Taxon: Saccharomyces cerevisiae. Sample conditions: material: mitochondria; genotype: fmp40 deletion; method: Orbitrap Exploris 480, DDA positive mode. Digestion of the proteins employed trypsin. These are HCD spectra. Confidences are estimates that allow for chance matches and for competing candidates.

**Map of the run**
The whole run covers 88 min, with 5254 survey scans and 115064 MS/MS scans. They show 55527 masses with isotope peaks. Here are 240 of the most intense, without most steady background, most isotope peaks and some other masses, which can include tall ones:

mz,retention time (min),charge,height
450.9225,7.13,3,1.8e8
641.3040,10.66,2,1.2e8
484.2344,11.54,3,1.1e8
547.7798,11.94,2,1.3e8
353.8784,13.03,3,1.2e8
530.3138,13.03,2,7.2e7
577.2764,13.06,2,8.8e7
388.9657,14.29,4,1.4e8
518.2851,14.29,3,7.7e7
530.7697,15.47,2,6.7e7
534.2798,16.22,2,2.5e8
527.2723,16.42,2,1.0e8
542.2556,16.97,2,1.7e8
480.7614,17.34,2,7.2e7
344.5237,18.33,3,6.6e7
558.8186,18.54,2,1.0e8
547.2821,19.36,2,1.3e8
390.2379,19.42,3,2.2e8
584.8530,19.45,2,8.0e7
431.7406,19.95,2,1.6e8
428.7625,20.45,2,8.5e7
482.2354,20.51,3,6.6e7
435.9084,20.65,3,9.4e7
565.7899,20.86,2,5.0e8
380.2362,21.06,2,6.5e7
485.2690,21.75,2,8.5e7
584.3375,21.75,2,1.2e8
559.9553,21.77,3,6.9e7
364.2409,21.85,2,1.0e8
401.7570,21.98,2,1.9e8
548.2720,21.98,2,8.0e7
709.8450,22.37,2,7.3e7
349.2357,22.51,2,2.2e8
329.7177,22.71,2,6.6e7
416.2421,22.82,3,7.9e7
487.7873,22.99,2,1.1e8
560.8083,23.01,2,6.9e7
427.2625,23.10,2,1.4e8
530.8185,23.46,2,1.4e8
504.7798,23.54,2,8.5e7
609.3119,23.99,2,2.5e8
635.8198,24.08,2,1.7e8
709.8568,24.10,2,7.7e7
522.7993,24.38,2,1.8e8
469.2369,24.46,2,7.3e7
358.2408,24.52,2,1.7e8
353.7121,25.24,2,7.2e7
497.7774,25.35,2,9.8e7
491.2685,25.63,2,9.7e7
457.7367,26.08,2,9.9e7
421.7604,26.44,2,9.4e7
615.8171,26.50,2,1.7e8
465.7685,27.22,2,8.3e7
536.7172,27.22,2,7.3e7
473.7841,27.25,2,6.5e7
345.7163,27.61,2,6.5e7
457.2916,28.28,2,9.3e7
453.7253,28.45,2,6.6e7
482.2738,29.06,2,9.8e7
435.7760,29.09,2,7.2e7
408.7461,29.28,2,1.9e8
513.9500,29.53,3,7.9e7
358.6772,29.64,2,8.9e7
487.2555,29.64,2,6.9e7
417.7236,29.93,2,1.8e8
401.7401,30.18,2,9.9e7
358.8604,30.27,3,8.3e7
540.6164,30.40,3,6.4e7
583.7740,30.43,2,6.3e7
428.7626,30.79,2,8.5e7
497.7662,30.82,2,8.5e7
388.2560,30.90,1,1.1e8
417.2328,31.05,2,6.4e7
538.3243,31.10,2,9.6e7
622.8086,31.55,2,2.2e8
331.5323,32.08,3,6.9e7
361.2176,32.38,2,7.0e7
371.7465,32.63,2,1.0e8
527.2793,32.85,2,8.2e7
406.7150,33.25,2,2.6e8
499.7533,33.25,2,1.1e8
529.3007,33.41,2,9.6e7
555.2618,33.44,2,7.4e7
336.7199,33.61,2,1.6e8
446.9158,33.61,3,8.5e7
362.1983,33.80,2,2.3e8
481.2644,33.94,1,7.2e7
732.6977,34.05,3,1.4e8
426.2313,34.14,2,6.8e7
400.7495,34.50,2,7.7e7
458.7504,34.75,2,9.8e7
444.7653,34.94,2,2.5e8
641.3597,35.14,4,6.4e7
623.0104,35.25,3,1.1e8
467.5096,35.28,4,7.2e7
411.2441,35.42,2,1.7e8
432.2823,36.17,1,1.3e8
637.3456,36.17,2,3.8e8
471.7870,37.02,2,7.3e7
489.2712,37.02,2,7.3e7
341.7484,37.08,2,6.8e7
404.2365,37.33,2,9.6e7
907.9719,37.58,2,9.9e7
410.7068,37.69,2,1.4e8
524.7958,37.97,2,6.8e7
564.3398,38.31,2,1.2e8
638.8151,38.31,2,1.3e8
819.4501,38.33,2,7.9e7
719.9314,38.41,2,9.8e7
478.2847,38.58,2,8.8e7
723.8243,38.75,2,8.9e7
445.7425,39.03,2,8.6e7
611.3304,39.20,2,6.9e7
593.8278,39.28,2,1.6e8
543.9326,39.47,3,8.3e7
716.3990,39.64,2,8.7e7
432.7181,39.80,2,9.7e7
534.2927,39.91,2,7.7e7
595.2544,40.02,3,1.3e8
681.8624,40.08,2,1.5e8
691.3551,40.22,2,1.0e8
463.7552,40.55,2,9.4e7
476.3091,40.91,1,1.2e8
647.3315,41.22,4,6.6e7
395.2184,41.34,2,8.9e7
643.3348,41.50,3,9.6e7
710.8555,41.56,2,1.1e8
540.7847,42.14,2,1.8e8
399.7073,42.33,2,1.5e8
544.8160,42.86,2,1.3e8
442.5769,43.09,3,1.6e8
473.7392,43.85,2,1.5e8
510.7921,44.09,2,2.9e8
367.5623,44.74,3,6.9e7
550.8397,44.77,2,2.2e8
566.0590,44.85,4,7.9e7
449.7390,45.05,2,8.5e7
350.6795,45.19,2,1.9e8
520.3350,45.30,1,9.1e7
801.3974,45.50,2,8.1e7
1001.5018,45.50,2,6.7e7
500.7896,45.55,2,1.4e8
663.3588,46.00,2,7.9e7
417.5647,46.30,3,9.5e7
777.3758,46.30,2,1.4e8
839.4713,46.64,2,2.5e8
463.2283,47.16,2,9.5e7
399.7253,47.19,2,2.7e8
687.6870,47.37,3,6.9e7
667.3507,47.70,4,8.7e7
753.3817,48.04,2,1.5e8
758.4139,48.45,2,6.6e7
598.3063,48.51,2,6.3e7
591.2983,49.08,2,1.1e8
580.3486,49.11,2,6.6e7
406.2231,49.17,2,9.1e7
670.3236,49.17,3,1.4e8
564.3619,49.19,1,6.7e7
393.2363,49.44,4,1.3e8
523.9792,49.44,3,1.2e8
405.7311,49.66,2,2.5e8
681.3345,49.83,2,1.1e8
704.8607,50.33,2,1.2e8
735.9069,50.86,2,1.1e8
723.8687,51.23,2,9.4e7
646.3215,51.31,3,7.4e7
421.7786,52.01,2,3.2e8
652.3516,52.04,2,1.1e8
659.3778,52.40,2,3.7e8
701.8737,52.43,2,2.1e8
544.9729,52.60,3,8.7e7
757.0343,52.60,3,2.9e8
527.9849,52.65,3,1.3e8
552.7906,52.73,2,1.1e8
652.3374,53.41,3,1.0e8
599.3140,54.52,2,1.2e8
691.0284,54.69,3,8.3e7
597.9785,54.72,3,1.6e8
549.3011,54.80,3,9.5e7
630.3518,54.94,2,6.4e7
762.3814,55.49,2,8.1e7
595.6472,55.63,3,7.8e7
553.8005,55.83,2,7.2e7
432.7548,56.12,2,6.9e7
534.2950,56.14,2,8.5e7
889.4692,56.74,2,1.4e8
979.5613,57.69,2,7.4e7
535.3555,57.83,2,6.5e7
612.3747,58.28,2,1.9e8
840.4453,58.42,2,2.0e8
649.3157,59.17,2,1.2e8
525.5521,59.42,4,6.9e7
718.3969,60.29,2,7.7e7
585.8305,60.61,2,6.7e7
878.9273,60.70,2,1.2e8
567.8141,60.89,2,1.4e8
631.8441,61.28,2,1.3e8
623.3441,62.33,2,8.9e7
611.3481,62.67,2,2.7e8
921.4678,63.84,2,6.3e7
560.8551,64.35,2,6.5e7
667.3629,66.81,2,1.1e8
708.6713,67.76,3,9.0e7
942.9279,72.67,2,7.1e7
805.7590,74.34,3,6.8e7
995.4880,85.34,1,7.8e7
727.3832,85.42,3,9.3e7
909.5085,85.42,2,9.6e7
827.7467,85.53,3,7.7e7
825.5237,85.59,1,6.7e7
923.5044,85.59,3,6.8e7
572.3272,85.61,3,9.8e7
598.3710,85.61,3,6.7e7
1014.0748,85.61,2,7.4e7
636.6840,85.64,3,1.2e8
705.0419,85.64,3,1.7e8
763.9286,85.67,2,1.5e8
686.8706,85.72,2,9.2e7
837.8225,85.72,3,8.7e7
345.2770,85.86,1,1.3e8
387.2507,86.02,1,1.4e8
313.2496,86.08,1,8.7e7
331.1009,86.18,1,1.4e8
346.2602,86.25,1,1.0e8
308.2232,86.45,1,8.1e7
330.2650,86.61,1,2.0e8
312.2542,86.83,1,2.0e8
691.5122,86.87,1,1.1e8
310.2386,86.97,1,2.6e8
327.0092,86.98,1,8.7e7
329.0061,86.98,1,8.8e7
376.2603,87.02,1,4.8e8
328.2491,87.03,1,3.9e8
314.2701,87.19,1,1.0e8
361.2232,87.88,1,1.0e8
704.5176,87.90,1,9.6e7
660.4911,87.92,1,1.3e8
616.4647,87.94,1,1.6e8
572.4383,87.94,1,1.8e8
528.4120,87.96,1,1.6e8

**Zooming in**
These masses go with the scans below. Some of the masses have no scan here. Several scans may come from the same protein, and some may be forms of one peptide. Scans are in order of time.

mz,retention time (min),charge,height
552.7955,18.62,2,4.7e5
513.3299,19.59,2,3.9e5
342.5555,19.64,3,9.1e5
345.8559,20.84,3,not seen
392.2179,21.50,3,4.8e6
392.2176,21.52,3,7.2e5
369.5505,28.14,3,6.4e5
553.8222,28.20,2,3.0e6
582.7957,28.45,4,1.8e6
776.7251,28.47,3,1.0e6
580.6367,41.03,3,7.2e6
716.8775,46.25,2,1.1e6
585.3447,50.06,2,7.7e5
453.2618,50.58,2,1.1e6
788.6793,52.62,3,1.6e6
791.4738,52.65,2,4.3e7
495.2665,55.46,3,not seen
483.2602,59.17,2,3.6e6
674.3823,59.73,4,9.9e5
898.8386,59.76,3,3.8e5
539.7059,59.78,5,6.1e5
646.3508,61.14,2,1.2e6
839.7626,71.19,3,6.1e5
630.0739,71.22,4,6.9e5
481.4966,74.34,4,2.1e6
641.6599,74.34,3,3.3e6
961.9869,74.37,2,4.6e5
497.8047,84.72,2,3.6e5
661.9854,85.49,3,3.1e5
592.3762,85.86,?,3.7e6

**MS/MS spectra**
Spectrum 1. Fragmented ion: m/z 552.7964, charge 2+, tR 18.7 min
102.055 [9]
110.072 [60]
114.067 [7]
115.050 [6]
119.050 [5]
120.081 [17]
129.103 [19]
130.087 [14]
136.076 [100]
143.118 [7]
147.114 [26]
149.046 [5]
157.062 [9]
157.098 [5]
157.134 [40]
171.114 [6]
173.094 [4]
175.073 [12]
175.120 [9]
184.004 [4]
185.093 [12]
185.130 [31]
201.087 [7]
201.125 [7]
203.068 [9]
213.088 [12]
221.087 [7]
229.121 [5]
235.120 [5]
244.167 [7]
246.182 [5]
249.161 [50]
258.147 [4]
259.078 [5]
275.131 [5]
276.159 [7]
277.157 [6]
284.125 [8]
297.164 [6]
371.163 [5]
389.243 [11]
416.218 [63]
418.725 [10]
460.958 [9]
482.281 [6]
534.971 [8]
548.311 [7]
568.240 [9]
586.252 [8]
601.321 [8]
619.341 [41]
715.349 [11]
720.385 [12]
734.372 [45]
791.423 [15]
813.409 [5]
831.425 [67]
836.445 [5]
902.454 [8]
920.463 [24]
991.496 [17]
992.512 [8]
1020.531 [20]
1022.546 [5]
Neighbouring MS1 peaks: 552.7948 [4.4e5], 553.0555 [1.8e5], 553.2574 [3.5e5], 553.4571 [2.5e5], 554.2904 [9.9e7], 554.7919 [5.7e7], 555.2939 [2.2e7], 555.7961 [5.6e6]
ID: LAEATTELEK, very strong, 99%
Source protein: Flap endonuclease 1 (RAD27, P26793)
Marked peaks: 147.11 [y1], 276.16 [y2], 389.24 [y3], 619.34 [y5], 720.39 [y6], 791.42 [y7], 920.46 [y8], 991.50 [y9], 185.13 [b2], 129.10 [y1-H2O], 130.09 [y1-NH3], 258.15 [y2-H2O], 601.32 [y5-H2O], 902.45 [y8-H2O], 157.13 [a2], 102.06 [E immonium]

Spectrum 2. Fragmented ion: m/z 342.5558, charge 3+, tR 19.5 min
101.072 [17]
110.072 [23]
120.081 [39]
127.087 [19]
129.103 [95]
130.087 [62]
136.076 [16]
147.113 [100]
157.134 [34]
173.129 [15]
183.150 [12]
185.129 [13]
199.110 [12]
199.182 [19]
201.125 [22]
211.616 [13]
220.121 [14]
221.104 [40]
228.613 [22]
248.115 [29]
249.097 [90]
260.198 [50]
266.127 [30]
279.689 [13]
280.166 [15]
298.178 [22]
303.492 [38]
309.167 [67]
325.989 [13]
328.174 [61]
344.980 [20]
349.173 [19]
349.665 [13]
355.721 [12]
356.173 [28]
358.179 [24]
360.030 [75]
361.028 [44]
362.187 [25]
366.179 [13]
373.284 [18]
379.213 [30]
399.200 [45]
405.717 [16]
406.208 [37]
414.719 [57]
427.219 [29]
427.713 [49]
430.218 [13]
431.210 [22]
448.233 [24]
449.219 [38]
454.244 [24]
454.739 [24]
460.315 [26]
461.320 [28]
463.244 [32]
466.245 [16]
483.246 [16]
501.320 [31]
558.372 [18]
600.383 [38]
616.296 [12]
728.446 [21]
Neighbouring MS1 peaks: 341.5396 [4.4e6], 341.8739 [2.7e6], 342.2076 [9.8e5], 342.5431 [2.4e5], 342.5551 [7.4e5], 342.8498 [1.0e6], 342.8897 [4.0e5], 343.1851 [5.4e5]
ID: LALQVTKPR, strong, 90%
Source protein: Mitochondrial Rho GTPase 1 (GEM1, P39722)
Marked peaks: 501.32 [y4], 600.38 [y5], 728.45 [y6], 185.13 [b2], 355.72 [y6-H2O^2+], 157.13 [a2], 101.07 [Q immonium]

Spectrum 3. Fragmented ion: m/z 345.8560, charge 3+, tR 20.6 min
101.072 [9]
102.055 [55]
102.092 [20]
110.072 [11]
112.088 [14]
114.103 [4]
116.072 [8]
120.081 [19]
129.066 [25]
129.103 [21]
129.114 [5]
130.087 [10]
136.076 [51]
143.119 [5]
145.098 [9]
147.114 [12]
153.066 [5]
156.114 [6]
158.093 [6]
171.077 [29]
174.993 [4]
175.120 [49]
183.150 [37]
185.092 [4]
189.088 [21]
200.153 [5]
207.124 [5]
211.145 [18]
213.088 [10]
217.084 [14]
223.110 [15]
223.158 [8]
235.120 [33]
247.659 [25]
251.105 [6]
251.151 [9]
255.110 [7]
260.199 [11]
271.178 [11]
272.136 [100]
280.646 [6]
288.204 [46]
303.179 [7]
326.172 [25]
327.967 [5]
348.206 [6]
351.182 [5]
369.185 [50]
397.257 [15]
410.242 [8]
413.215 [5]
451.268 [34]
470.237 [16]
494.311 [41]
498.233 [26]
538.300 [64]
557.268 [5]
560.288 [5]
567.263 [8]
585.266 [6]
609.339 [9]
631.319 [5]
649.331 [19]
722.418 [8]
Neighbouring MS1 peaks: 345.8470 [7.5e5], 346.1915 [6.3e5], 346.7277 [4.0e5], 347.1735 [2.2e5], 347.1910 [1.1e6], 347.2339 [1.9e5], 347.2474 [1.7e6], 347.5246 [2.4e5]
ID: TDPLDPHIK, very strong, 99%
Source protein: Altered inheritance of mitochondria protein 32 (AIM32, Q04689)
Marked peaks: 147.11 [y1], 260.20 [y2], 397.26 [y3], 494.31 [y4], 247.66 [y4^2+], 609.34 [y5], 722.42 [y6], 410.24 [y7^2+], 217.08 [b2], 129.10 [y1-H2O], 130.09 [y1-NH3], 189.09 [a2], 110.07 [H immonium]

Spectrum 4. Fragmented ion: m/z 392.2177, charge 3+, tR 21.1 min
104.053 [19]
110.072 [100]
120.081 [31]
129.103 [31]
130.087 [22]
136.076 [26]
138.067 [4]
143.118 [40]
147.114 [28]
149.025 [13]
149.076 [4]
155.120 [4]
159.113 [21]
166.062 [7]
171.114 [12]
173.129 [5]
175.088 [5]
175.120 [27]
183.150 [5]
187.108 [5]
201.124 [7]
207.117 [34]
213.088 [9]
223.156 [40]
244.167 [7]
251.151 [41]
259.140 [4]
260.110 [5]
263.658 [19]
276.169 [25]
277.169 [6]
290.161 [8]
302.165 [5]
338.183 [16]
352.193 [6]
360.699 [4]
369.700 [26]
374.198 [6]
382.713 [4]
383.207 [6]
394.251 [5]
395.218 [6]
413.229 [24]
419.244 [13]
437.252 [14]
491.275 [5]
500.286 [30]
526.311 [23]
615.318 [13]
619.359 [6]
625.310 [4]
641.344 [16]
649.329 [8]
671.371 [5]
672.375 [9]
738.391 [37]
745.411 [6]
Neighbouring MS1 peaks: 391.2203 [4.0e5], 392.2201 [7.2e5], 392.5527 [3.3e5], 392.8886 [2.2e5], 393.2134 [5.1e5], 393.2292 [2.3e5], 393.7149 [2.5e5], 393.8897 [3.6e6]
ID: HISVPDLHTR, very strong, 99%
Source protein: Altered inheritance of mitochondria protein 32 (AIM32, Q04689)
Marked peaks: 175.12 [y1], 276.17 [y2], 413.23 [y3], 207.12 [y3^2+], 526.31 [y4], 263.66 [y4^2+], 641.34 [y5], 738.39 [y6], 369.70 [y6^2+], 251.15 [b2], 338.18 [b3], 437.25 [b4], 649.33 [b6], 259.14 [y2-NH3], 395.22 [y3-H2O], 360.70 [y6-H2O^2+], 419.24 [b4-H2O], 223.16 [a2], 159.11 [SV-CO internal], 173.13 [IS-CO internal], 187.11 [SV internal], 201.12 [IS internal], 213.09 [PD internal], 110.07 [H immonium]

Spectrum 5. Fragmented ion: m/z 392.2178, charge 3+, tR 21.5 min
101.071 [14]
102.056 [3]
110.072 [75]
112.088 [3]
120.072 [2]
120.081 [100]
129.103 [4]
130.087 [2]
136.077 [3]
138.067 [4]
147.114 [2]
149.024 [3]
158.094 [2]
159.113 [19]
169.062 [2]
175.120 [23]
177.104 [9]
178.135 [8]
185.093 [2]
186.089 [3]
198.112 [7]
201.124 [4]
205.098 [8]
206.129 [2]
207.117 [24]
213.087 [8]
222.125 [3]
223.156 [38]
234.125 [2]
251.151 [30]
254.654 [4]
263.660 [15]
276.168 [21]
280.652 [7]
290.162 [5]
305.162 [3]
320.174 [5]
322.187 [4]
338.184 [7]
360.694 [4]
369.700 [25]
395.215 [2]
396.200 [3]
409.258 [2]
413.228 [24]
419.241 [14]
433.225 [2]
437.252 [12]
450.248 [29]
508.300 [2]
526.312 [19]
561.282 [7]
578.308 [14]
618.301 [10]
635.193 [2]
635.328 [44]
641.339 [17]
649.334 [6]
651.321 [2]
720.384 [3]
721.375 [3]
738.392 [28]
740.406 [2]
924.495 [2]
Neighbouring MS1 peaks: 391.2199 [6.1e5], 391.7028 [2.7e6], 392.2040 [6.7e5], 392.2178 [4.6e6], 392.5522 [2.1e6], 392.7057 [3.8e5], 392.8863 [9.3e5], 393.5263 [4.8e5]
The same precursor as scan 4 and at about the same time. Shared peaks include that scan's y2, y3, y3^2+, y4, y4^2+, y5, y6 and y6^2+.
ID: HISVPDLHTR, very strong, 99%
Source protein: Altered inheritance of mitochondria protein 32 (AIM32, Q04689)
Marked peaks: 175.12 [y1], 276.17 [y2], 413.23 [y3], 207.12 [y3^2+], 526.31 [y4], 263.66 [y4^2+], 641.34 [y5], 738.39 [y6], 369.70 [y6^2+], 924.50 [y8], 251.15 [b2], 338.18 [b3], 437.25 [b4], 649.33 [b6], 158.09 [y1-NH3], 395.22 [y3-H2O], 396.20 [y3-NH3], 198.11 [y3-H2O^2+], 508.30 [y4-H2O], 254.65 [y4-H2O^2+], 720.38 [y6-H2O], 360.69 [y6-H2O^2+], 320.17 [b3-H2O], 223.16 [a2], 409.26 [a4], 185.09 [PD-CO internal], 201.12 [IS internal], 213.09 [PD internal], 110.07 [H immonium], 112.09 [R-NH3 immonium]

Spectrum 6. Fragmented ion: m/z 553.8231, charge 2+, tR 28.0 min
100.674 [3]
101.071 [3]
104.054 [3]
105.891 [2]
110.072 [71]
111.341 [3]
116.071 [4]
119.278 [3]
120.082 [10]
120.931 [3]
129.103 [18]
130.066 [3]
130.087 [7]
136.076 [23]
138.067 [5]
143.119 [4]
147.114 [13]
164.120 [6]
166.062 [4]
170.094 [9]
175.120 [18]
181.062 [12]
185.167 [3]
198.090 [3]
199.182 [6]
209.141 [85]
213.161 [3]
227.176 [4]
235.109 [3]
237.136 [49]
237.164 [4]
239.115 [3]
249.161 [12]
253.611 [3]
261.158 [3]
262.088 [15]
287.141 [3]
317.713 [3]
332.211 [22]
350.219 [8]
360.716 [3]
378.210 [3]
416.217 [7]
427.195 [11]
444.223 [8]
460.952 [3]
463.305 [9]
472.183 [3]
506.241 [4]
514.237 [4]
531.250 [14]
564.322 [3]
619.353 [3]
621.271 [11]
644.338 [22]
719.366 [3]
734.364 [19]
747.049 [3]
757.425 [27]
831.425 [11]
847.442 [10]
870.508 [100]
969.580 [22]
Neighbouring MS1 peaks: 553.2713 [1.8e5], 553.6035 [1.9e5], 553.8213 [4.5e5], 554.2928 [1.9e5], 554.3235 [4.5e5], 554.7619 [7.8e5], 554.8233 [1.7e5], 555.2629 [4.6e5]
ID: HVLLLSPGDR, very strong, 99%
Source protein: Altered inheritance of mitochondria protein 32 (AIM32, Q04689)
Marked peaks: 175.12 [y1], 444.22 [y4], 531.25 [y5], 644.34 [y6], 757.43 [y7], 870.51 [y8], 969.58 [y9], 237.14 [b2], 350.22 [b3], 463.31 [b4], 332.21 [b6^2+], 427.20 [y4-NH3], 209.14 [a2], 185.17 [VL-CO internal], 199.18 [LL-CO internal], 213.16 [VL internal], 227.18 [LL internal], 110.07 [H immonium]

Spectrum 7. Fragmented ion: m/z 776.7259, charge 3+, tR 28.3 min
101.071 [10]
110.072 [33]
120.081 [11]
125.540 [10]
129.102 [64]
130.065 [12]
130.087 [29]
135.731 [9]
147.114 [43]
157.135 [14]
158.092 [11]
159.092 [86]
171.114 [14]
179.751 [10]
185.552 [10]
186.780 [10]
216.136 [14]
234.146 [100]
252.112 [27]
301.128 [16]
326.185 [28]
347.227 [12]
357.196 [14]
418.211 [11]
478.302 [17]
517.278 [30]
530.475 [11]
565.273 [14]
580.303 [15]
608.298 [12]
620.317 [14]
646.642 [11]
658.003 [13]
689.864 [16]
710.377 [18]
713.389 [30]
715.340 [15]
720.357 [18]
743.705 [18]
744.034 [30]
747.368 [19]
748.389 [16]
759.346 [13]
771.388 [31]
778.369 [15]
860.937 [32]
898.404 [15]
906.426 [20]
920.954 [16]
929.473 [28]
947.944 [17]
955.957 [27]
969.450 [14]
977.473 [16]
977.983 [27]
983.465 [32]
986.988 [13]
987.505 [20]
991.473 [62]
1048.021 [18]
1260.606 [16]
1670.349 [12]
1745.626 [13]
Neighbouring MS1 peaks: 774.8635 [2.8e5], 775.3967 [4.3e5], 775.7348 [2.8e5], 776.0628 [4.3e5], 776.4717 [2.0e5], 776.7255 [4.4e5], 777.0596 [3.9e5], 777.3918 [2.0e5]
ID: VAWNHNLDTNTNRPYNAISK, very strong, 99%
Source protein: Altered inheritance of mitochondria protein 32 (AIM32, Q04689)
Marked peaks: 147.11 [y1], 234.15 [y2], 347.23 [y3], 689.86 [y12^2+], 747.37 [y13^2+], 860.94 [y15^2+], 929.47 [y16^2+], 743.71 [y19^3+], 171.11 [b2], 357.20 [b3], 608.30 [b5], 418.21 [b7^2+], 955.96 [b16^2+], 991.47 [b17^2+], 1048.02 [b18^2+], 129.10 [y1-H2O], 130.09 [y1-NH3], 216.14 [y2-H2O], 920.95 [y16-NH3^2+], 977.47 [y17-H2O^2+], 977.98 [y17-NH3^2+], 580.30 [a5], 252.11 [NH internal], 110.07 [H immonium], 159.09 [W immonium], 744.03 [y19^3+ isotope]

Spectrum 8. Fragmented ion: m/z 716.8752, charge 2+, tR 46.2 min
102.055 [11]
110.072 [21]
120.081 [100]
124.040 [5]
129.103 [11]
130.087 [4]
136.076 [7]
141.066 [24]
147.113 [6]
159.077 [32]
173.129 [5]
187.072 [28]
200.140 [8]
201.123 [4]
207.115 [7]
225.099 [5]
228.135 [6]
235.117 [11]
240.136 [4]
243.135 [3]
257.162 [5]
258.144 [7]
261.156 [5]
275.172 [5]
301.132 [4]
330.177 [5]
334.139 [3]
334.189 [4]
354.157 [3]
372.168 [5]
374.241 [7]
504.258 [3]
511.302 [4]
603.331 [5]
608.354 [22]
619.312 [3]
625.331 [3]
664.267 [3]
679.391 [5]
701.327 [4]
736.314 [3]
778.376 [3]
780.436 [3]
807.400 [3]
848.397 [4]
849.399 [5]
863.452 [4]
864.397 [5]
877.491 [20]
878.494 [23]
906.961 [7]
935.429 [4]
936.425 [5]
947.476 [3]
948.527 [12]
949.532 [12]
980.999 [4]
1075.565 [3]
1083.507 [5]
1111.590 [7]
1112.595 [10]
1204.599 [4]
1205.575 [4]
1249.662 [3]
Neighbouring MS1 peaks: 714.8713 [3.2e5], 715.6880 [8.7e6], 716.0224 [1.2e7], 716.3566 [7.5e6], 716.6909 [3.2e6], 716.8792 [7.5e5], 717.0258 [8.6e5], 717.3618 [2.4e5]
ID: NLEKELSDLENK picked at isotope +1, moderate, 75%; or another sequence or form, very weak, 25%
Source protein: Respiratory supercomplex factor 1, mitochondrial (RCF1, Q03713), if the peptide is right
Marked peaks: 147.11 [y1], 261.16 [y2], 947.48 [y8], 1075.57 [y9], 1204.60 [y10], 228.14 [b2], 129.10 [y1-H2O], 130.09 [y1-NH3], 200.14 [a2], 102.06 [E immonium]

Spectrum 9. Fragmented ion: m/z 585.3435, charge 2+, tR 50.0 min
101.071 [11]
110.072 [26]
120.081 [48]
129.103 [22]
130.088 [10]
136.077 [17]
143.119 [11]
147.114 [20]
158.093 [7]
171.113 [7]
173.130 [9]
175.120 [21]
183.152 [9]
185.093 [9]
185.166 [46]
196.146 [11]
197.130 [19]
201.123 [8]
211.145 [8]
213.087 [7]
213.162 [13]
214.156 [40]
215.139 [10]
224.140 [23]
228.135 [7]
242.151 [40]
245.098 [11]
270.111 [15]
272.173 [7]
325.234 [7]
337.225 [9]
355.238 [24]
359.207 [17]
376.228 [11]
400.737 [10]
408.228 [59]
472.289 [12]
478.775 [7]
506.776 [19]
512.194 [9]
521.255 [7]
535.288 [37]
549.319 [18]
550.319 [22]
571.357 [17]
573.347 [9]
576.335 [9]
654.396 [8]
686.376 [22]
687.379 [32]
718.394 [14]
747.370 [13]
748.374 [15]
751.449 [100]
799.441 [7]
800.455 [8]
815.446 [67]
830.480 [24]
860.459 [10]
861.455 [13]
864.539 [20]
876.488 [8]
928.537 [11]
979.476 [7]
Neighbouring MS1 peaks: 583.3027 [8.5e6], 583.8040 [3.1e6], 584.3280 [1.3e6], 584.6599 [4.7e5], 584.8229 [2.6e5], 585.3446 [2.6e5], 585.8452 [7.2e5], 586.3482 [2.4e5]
ID: QLLPM[Oxidation]VLPSR, very strong, 99%
Source protein: Mitochondrial glycine transporter (HEM25, Q07534) (or a close relative)
Marked peaks: 175.12 [y1], 359.21 [y3], 472.29 [y4], 571.36 [y5], 718.39 [y6], 815.45 [y7], 408.23 [y7^2+], 928.54 [y8], 242.15 [b2], 355.24 [b3], 158.09 [y1-NH3], 654.40 [y6-CH4SO], 751.45 [y7-CH4SO], 376.23 [y7-CH4SO^2+], 864.54 [y8-CH4SO], 224.14 [b2-H2O], 337.23 [b3-H2O], 101.07 [a1], 214.16 [a2], 576.34 [p-H2O^2+]

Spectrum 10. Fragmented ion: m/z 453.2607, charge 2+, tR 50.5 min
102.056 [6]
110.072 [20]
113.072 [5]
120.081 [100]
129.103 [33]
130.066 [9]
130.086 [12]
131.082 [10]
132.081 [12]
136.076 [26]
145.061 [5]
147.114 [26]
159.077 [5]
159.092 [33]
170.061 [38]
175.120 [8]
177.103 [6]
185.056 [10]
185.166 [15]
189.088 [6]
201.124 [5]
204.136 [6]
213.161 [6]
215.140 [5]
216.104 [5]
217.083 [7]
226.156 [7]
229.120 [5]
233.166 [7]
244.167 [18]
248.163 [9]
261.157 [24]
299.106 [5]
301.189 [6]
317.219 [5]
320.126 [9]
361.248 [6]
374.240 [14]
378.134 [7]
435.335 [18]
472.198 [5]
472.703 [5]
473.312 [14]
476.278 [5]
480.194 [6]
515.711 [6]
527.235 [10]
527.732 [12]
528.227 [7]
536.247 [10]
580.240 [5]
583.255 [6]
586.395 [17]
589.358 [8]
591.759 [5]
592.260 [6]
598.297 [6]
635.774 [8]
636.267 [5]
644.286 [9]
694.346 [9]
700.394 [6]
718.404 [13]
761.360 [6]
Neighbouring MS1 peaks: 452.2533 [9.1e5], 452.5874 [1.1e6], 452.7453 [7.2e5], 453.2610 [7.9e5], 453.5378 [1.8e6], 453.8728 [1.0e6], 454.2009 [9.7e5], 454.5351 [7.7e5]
ID: DGFLVLNK, very strong, 99%
Source protein: Mitochondrial Rho GTPase 1 (GEM1, P39722)
Marked peaks: 147.11 [y1], 261.16 [y2], 374.24 [y3], 473.31 [y4], 586.40 [y5], 320.13 [b3], 129.10 [y1-H2O], 130.09 [y1-NH3], 145.06 [a2], 120.08 [F immonium]

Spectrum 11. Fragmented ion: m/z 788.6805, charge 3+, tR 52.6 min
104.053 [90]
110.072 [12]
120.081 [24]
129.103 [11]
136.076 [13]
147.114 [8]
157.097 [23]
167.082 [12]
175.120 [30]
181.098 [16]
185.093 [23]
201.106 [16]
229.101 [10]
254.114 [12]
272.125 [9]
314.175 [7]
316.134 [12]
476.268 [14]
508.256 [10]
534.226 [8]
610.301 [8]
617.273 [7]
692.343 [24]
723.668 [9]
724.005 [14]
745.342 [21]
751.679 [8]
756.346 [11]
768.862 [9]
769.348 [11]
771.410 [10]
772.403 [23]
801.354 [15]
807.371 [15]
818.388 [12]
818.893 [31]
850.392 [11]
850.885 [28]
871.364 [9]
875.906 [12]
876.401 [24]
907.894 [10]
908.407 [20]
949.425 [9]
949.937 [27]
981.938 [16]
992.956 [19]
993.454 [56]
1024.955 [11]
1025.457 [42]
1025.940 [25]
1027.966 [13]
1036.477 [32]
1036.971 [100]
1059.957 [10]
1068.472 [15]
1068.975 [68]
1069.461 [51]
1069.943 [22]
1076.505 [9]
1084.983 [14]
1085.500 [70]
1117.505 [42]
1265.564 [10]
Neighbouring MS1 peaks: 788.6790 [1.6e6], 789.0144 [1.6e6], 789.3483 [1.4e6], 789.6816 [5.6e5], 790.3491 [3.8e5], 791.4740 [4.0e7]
ID: MPSSFDVTERDLDDM[Oxidation]TFGER, very strong, 99%
Source protein: Respiratory supercomplex factor 1, mitochondrial (RCF1, Q03713)
Marked peaks: 175.12 [y1], 181.10 [y3^2+], 508.26 [y4], 756.35 [y6], 871.36 [y7], 850.39 [y14^2+], 907.89 [y15^2+], 1024.96 [y17^2+], 1068.47 [y18^2+], 229.10 [b2], 316.13 [b3], 1265.56 [b11], 692.34 [y6-CH4SO], 807.37 [y7-CH4SO], 818.39 [y14-CH4SO^2+], 875.91 [y15-CH4SO^2+], 992.96 [y17-CH4SO^2+], 1036.48 [y18-CH4SO^2+], 1059.96 [y18-NH3^2+], 201.11 [a2], 254.11 [PSS-H2O internal], 272.13 [PSS internal], 534.23 [PSSFD internal], 104.05 [M immonium], 120.08 [F immonium], 876.40 [y15-CH4SO^2+ isotope]

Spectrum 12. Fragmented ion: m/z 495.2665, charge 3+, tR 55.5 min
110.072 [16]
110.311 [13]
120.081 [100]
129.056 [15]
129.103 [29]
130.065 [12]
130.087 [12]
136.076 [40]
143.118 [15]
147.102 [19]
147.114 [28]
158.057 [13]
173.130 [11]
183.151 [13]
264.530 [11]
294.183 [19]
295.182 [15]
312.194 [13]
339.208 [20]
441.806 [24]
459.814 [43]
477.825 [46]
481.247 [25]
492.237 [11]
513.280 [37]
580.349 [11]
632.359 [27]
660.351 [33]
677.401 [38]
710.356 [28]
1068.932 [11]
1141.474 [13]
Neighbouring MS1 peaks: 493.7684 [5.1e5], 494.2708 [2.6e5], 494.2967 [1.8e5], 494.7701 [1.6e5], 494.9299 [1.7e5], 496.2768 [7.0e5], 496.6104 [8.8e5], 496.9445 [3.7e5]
ID: no reliable match

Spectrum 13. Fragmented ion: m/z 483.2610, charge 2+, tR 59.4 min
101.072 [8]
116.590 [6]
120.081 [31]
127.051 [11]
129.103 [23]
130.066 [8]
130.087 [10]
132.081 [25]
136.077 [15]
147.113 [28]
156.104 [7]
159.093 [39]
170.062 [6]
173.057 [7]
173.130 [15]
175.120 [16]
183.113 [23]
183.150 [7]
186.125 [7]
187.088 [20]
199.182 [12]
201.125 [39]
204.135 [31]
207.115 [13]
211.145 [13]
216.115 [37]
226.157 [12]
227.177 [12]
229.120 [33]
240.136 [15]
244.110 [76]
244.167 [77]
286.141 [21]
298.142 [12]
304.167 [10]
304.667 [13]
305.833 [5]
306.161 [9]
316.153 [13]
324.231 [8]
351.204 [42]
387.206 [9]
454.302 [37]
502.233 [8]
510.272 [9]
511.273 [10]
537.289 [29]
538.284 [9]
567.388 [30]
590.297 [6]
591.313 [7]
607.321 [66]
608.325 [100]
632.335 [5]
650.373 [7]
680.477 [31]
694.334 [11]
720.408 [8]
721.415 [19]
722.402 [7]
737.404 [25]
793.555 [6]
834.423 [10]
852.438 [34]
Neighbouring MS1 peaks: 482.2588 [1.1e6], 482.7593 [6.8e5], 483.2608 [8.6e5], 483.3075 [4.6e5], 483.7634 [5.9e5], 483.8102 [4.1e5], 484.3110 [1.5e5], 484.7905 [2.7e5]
ID: LDSLWFGK, very strong, 99%
Source protein: Altered inheritance of mitochondria protein 32 (AIM32, Q04689)
Marked peaks: 147.11 [y1], 204.14 [y2], 351.20 [y3], 537.29 [y4], 650.37 [y5], 737.40 [y6], 852.44 [y7], 229.12 [b2], 316.15 [b3], 129.10 [y1-H2O], 130.09 [y1-NH3], 186.13 [y2-H2O], 834.42 [y7-H2O], 298.14 [b3-H2O], 201.13 [a2], 387.21 [SLW internal], 502.23 [DSLW internal], 120.08 [F immonium], 159.09 [W immonium]
Probably mixed in: GDLLLPLPK, 2+, precursor 483.31. Ions: 173.06 [b2], 244.17 [y2], 286.14 [b3], 454.30 [y4], 567.39 [y5], 680.48 [y6]

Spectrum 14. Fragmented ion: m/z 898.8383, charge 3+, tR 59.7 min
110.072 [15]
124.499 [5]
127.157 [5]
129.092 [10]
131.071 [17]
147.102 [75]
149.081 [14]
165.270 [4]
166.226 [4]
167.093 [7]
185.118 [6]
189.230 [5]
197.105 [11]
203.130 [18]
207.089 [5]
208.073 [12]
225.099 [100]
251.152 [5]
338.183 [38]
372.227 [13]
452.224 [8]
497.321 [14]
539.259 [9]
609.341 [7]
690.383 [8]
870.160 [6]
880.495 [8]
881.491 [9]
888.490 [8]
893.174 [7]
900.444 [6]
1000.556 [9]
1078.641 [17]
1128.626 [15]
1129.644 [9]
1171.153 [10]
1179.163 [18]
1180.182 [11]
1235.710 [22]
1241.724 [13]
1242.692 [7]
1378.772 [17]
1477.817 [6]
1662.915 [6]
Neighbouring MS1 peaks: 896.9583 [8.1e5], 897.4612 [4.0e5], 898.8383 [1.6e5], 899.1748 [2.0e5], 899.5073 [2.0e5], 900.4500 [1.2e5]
ID: SHLGGSPGILINAVHLQNEFIPRPK, very strong, 99%
Source protein: Altered inheritance of mitochondria protein 32 (AIM32, Q04689)
Marked peaks: 497.32 [y4], 1000.56 [y8], 1128.63 [y9], 1241.72 [y10], 1378.77 [y11], 1477.82 [y12], 1662.92 [y14], 888.49 [y15^2+], 1078.64 [y19^2+], 1179.16 [y22^2+], 1235.71 [y23^2+], 225.10 [b2], 338.18 [b3], 452.22 [b5], 539.26 [b6], 609.34 [b13^2+], 207.09 [b2-H2O], 197.11 [a2], 893.17 [p-NH3^3+], 251.15 [HL internal], 110.07 [H immonium]

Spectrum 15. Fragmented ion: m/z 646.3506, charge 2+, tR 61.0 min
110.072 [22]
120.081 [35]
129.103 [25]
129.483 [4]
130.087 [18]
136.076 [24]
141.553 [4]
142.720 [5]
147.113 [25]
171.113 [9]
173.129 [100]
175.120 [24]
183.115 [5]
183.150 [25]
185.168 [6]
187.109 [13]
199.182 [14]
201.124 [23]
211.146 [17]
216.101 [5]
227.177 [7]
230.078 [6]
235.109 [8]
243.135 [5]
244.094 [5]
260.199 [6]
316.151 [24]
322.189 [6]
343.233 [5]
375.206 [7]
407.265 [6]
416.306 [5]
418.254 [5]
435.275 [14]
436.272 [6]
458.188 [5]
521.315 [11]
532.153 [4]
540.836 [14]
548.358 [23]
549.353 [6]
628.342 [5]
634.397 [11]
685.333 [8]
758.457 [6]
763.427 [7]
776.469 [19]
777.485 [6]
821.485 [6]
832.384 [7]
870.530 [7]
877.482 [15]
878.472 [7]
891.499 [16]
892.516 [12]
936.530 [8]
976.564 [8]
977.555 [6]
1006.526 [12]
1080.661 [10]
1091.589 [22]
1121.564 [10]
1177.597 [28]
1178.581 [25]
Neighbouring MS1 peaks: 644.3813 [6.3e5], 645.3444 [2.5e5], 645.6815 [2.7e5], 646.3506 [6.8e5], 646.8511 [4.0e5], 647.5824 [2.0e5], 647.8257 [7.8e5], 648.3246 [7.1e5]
ID: SIDVNELNFIK, very strong, 99%
Source protein: Mitochondrial Rho GTPase 1 (GEM1, P39722)
Marked peaks: 147.11 [y1], 260.20 [y2], 407.27 [y3], 521.32 [y4], 634.40 [y5], 763.43 [y6], 877.48 [y7], 976.56 [y8], 1091.59 [y9], 201.12 [b2], 316.15 [b3], 129.10 [y1-H2O], 130.09 [y1-NH3], 183.12 [b2-H2O], 173.13 [a2], 375.21 [LNF internal], 458.19 [DVNE internal], 120.08 [F immonium]

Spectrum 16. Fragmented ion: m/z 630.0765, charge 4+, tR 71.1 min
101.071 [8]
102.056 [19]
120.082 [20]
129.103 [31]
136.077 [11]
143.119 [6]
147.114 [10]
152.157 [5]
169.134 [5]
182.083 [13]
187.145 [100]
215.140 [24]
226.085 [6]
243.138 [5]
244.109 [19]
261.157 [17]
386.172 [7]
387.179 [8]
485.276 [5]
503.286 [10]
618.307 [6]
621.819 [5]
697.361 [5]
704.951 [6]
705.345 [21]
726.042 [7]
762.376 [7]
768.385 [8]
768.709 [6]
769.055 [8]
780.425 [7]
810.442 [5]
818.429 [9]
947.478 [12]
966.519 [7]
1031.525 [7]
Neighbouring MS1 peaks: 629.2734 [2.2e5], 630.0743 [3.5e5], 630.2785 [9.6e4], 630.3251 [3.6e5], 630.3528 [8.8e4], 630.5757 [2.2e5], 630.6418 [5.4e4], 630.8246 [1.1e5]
ID: TLENEEEIKNLEKELSDLENK, strong, 90%
Source protein: Respiratory supercomplex factor 1, mitochondrial (RCF1, Q03713)
Marked peaks: 147.11 [y1], 261.16 [y2], 503.29 [y4], 618.31 [y5], 705.35 [y6], 818.43 [y7], 947.48 [y8], 780.43 [y13^2+], 768.39 [y19^3+], 215.14 [b2], 129.10 [y1-H2O], 485.28 [y4-H2O], 243.14 [y4-H2O^2+], 187.15 [a2], 102.06 [E immonium]

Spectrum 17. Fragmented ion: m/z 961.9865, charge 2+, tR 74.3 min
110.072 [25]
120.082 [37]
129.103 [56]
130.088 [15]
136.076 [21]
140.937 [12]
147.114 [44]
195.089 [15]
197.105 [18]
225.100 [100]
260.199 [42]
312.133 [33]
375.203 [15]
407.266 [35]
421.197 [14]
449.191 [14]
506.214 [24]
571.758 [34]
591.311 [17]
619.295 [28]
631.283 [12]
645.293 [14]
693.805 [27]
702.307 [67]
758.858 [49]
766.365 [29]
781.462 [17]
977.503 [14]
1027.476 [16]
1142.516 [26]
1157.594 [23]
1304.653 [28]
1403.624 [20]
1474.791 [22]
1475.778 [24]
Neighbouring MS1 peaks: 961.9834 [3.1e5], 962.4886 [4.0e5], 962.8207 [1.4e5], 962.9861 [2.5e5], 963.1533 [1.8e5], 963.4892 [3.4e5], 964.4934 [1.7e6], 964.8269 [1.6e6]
ID: SHSHGLFFNDFNLFLK, very strong, 99%
Source protein: Mitochondrial peculiar membrane protein 1 (MPM1, P40364)
Marked peaks: 147.11 [y1], 260.20 [y2], 407.27 [y3], 781.46 [y6], 1157.59 [y9], 1304.65 [y10], 1474.79 [y12], 225.10 [b2], 312.13 [b3], 449.19 [b4], 506.21 [b5], 619.30 [b6], 766.37 [b7], 1027.48 [b9], 1142.52 [b10], 571.76 [b10^2+], 645.29 [b11^2+], 1403.62 [b12], 702.31 [b12^2+], 758.86 [b13^2+], 129.10 [y1-H2O], 130.09 [y1-NH3], 693.81 [b12-NH3^2+], 197.11 [a2], 421.20 [a4], 195.09 [HG internal], 375.20 [FNL internal], 110.07 [H immonium], 120.08 [F immonium]

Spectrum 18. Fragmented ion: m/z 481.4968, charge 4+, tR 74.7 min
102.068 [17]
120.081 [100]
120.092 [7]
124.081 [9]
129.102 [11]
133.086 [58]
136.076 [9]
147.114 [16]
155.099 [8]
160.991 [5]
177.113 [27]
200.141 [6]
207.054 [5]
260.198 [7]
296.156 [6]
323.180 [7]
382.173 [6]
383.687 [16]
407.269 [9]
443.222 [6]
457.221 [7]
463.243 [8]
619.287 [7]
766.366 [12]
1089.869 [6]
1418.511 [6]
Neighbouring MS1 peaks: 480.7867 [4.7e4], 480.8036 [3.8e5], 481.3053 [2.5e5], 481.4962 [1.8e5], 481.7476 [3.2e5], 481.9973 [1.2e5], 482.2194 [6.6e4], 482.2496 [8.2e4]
Same neutral mass as scan 17, in a different charge state and at about the same time. Recurring here: scan 17's b6, b7, y1, y2 and y3.
ID: SHSHGLFFNDFNLFLK, strong, 90%
Source protein: Mitochondrial peculiar membrane protein 1 (MPM1, P40364)
Marked peaks: 147.11 [y1], 260.20 [y2], 407.27 [y3], 619.29 [b6], 766.37 [b7], 383.69 [b7^2+], 457.22 [b8^2+], 129.10 [y1-H2O], 120.08 [F immonium]

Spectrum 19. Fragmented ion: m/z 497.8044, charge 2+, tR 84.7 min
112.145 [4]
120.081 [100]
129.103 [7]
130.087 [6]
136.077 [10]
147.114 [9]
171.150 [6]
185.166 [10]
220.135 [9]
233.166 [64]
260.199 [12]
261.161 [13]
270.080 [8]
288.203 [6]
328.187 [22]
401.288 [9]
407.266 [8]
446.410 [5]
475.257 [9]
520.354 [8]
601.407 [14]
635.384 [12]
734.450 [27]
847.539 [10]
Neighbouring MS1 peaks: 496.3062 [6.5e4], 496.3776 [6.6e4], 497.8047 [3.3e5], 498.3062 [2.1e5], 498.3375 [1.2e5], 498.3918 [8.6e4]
ID: FLVDIFLK, very strong, 99%
Source protein: Mitochondrial Rho GTPase 1 (GEM1, P39722)
Marked peaks: 147.11 [y1], 260.20 [y2], 407.27 [y3], 520.35 [y4], 635.38 [y5], 734.45 [y6], 847.54 [y7], 261.16 [b2], 475.26 [b4], 129.10 [y1-H2O], 130.09 [y1-NH3], 233.17 [a2], 328.19 [LVD internal], 120.08 [F immonium]

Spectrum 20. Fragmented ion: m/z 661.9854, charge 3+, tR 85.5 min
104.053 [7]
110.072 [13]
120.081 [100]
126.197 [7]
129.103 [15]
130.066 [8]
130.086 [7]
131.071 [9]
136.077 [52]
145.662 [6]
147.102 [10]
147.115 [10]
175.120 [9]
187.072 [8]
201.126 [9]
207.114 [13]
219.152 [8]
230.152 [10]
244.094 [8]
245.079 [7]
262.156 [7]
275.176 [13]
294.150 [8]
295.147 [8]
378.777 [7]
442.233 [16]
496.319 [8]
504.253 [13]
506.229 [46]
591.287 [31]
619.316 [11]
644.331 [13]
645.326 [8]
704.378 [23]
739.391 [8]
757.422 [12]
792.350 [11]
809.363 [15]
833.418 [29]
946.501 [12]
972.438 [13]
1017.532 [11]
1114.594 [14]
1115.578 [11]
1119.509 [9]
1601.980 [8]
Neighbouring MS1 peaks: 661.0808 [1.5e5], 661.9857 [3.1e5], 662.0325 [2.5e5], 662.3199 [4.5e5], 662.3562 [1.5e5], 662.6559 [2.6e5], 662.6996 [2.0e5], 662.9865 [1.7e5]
ID: QHDEWLYFFVIPDM[Oxidation]K, strong, 95%
Source protein: Altered inheritance of mitochondria protein 32 (AIM32, Q04689)
Marked peaks: 147.12 [y1], 294.15 [y2], 506.23 [y4], 619.32 [y5], 809.36 [b6], 972.44 [b7], 1119.51 [b8], 129.10 [y1-H2O], 130.09 [y1-NH3], 230.15 [y2-CH4SO], 442.23 [y4-CH4SO], 792.35 [b6-NH3], 245.08 [DE internal], 295.15 [FF internal], 104.05 [M immonium], 110.07 [H immonium], 120.08 [F immonium], 136.08 [Y immonium]

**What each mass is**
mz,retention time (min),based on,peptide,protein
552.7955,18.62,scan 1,LAEATTELEK,RAD27
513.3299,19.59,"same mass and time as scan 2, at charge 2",LALQVTKPR,GEM1
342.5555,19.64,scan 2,LALQVTKPR,GEM1
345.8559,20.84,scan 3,TDPLDPHIK,AIM32
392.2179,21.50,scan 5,HISVPDLHTR,AIM32
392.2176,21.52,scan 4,HISVPDLHTR,AIM32
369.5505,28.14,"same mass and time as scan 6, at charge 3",HVLLLSPGDR,AIM32
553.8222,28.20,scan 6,HVLLLSPGDR,AIM32
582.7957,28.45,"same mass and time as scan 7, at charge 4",VAWNHNLDTNTNRPYNAISK,AIM32
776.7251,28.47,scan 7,VAWNHNLDTNTNRPYNAISK,AIM32
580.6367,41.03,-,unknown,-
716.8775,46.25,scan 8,NLEKELSDLENK picked at isotope +1 (uncertain),"RCF1, if the peptide is right"
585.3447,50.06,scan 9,QLLPM[Oxidation]VLPSR,HEM25 (or a close relative)
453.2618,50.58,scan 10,DGFLVLNK,GEM1
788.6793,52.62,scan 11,MPSSFDVTERDLDDM[Oxidation]TFGER,RCF1
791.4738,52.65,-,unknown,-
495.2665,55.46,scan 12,unknown,-
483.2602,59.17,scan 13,LDSLWFGK,AIM32
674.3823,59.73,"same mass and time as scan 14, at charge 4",SHLGGSPGILINAVHLQNEFIPRPK,AIM32
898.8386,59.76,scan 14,SHLGGSPGILINAVHLQNEFIPRPK,AIM32
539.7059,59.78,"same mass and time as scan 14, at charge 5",SHLGGSPGILINAVHLQNEFIPRPK,AIM32
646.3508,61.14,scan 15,SIDVNELNFIK,GEM1
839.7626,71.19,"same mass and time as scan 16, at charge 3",TLENEEEIKNLEKELSDLENK,RCF1
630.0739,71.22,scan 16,TLENEEEIKNLEKELSDLENK,RCF1
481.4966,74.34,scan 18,SHSHGLFFNDFNLFLK,MPM1
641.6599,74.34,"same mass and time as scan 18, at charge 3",SHSHGLFFNDFNLFLK,MPM1
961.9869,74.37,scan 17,SHSHGLFFNDFNLFLK,MPM1
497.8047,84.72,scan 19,FLVDIFLK,GEM1
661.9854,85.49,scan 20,QHDEWLYFFVIPDM[Oxidation]K,AIM32
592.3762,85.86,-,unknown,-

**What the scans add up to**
- Scans 2, 10, 15 and 19: 4 peptides of Mitochondrial Rho GTPase 1 (GEM1, P39722). These scans cover residues 237-247, 275-282, 334-341 and 421-429 of its 662 residues.
- Scans 3, 4, 5, 6, 7, 13, 14 and 20: 7 peptides of Altered inheritance of mitochondria protein 32 (AIM32, Q04689). These scans cover residues 21-30, 51-59, 70-79, 86-105, 108-147 and 274-281 of its 311 residues.
- Scans 11 and 16: 2 peptides of Respiratory supercomplex factor 1, mitochondrial (RCF1, Q03713). These scans cover residues 4-23 and 135-155 of its 159 residues. Scan 8 may belong here too.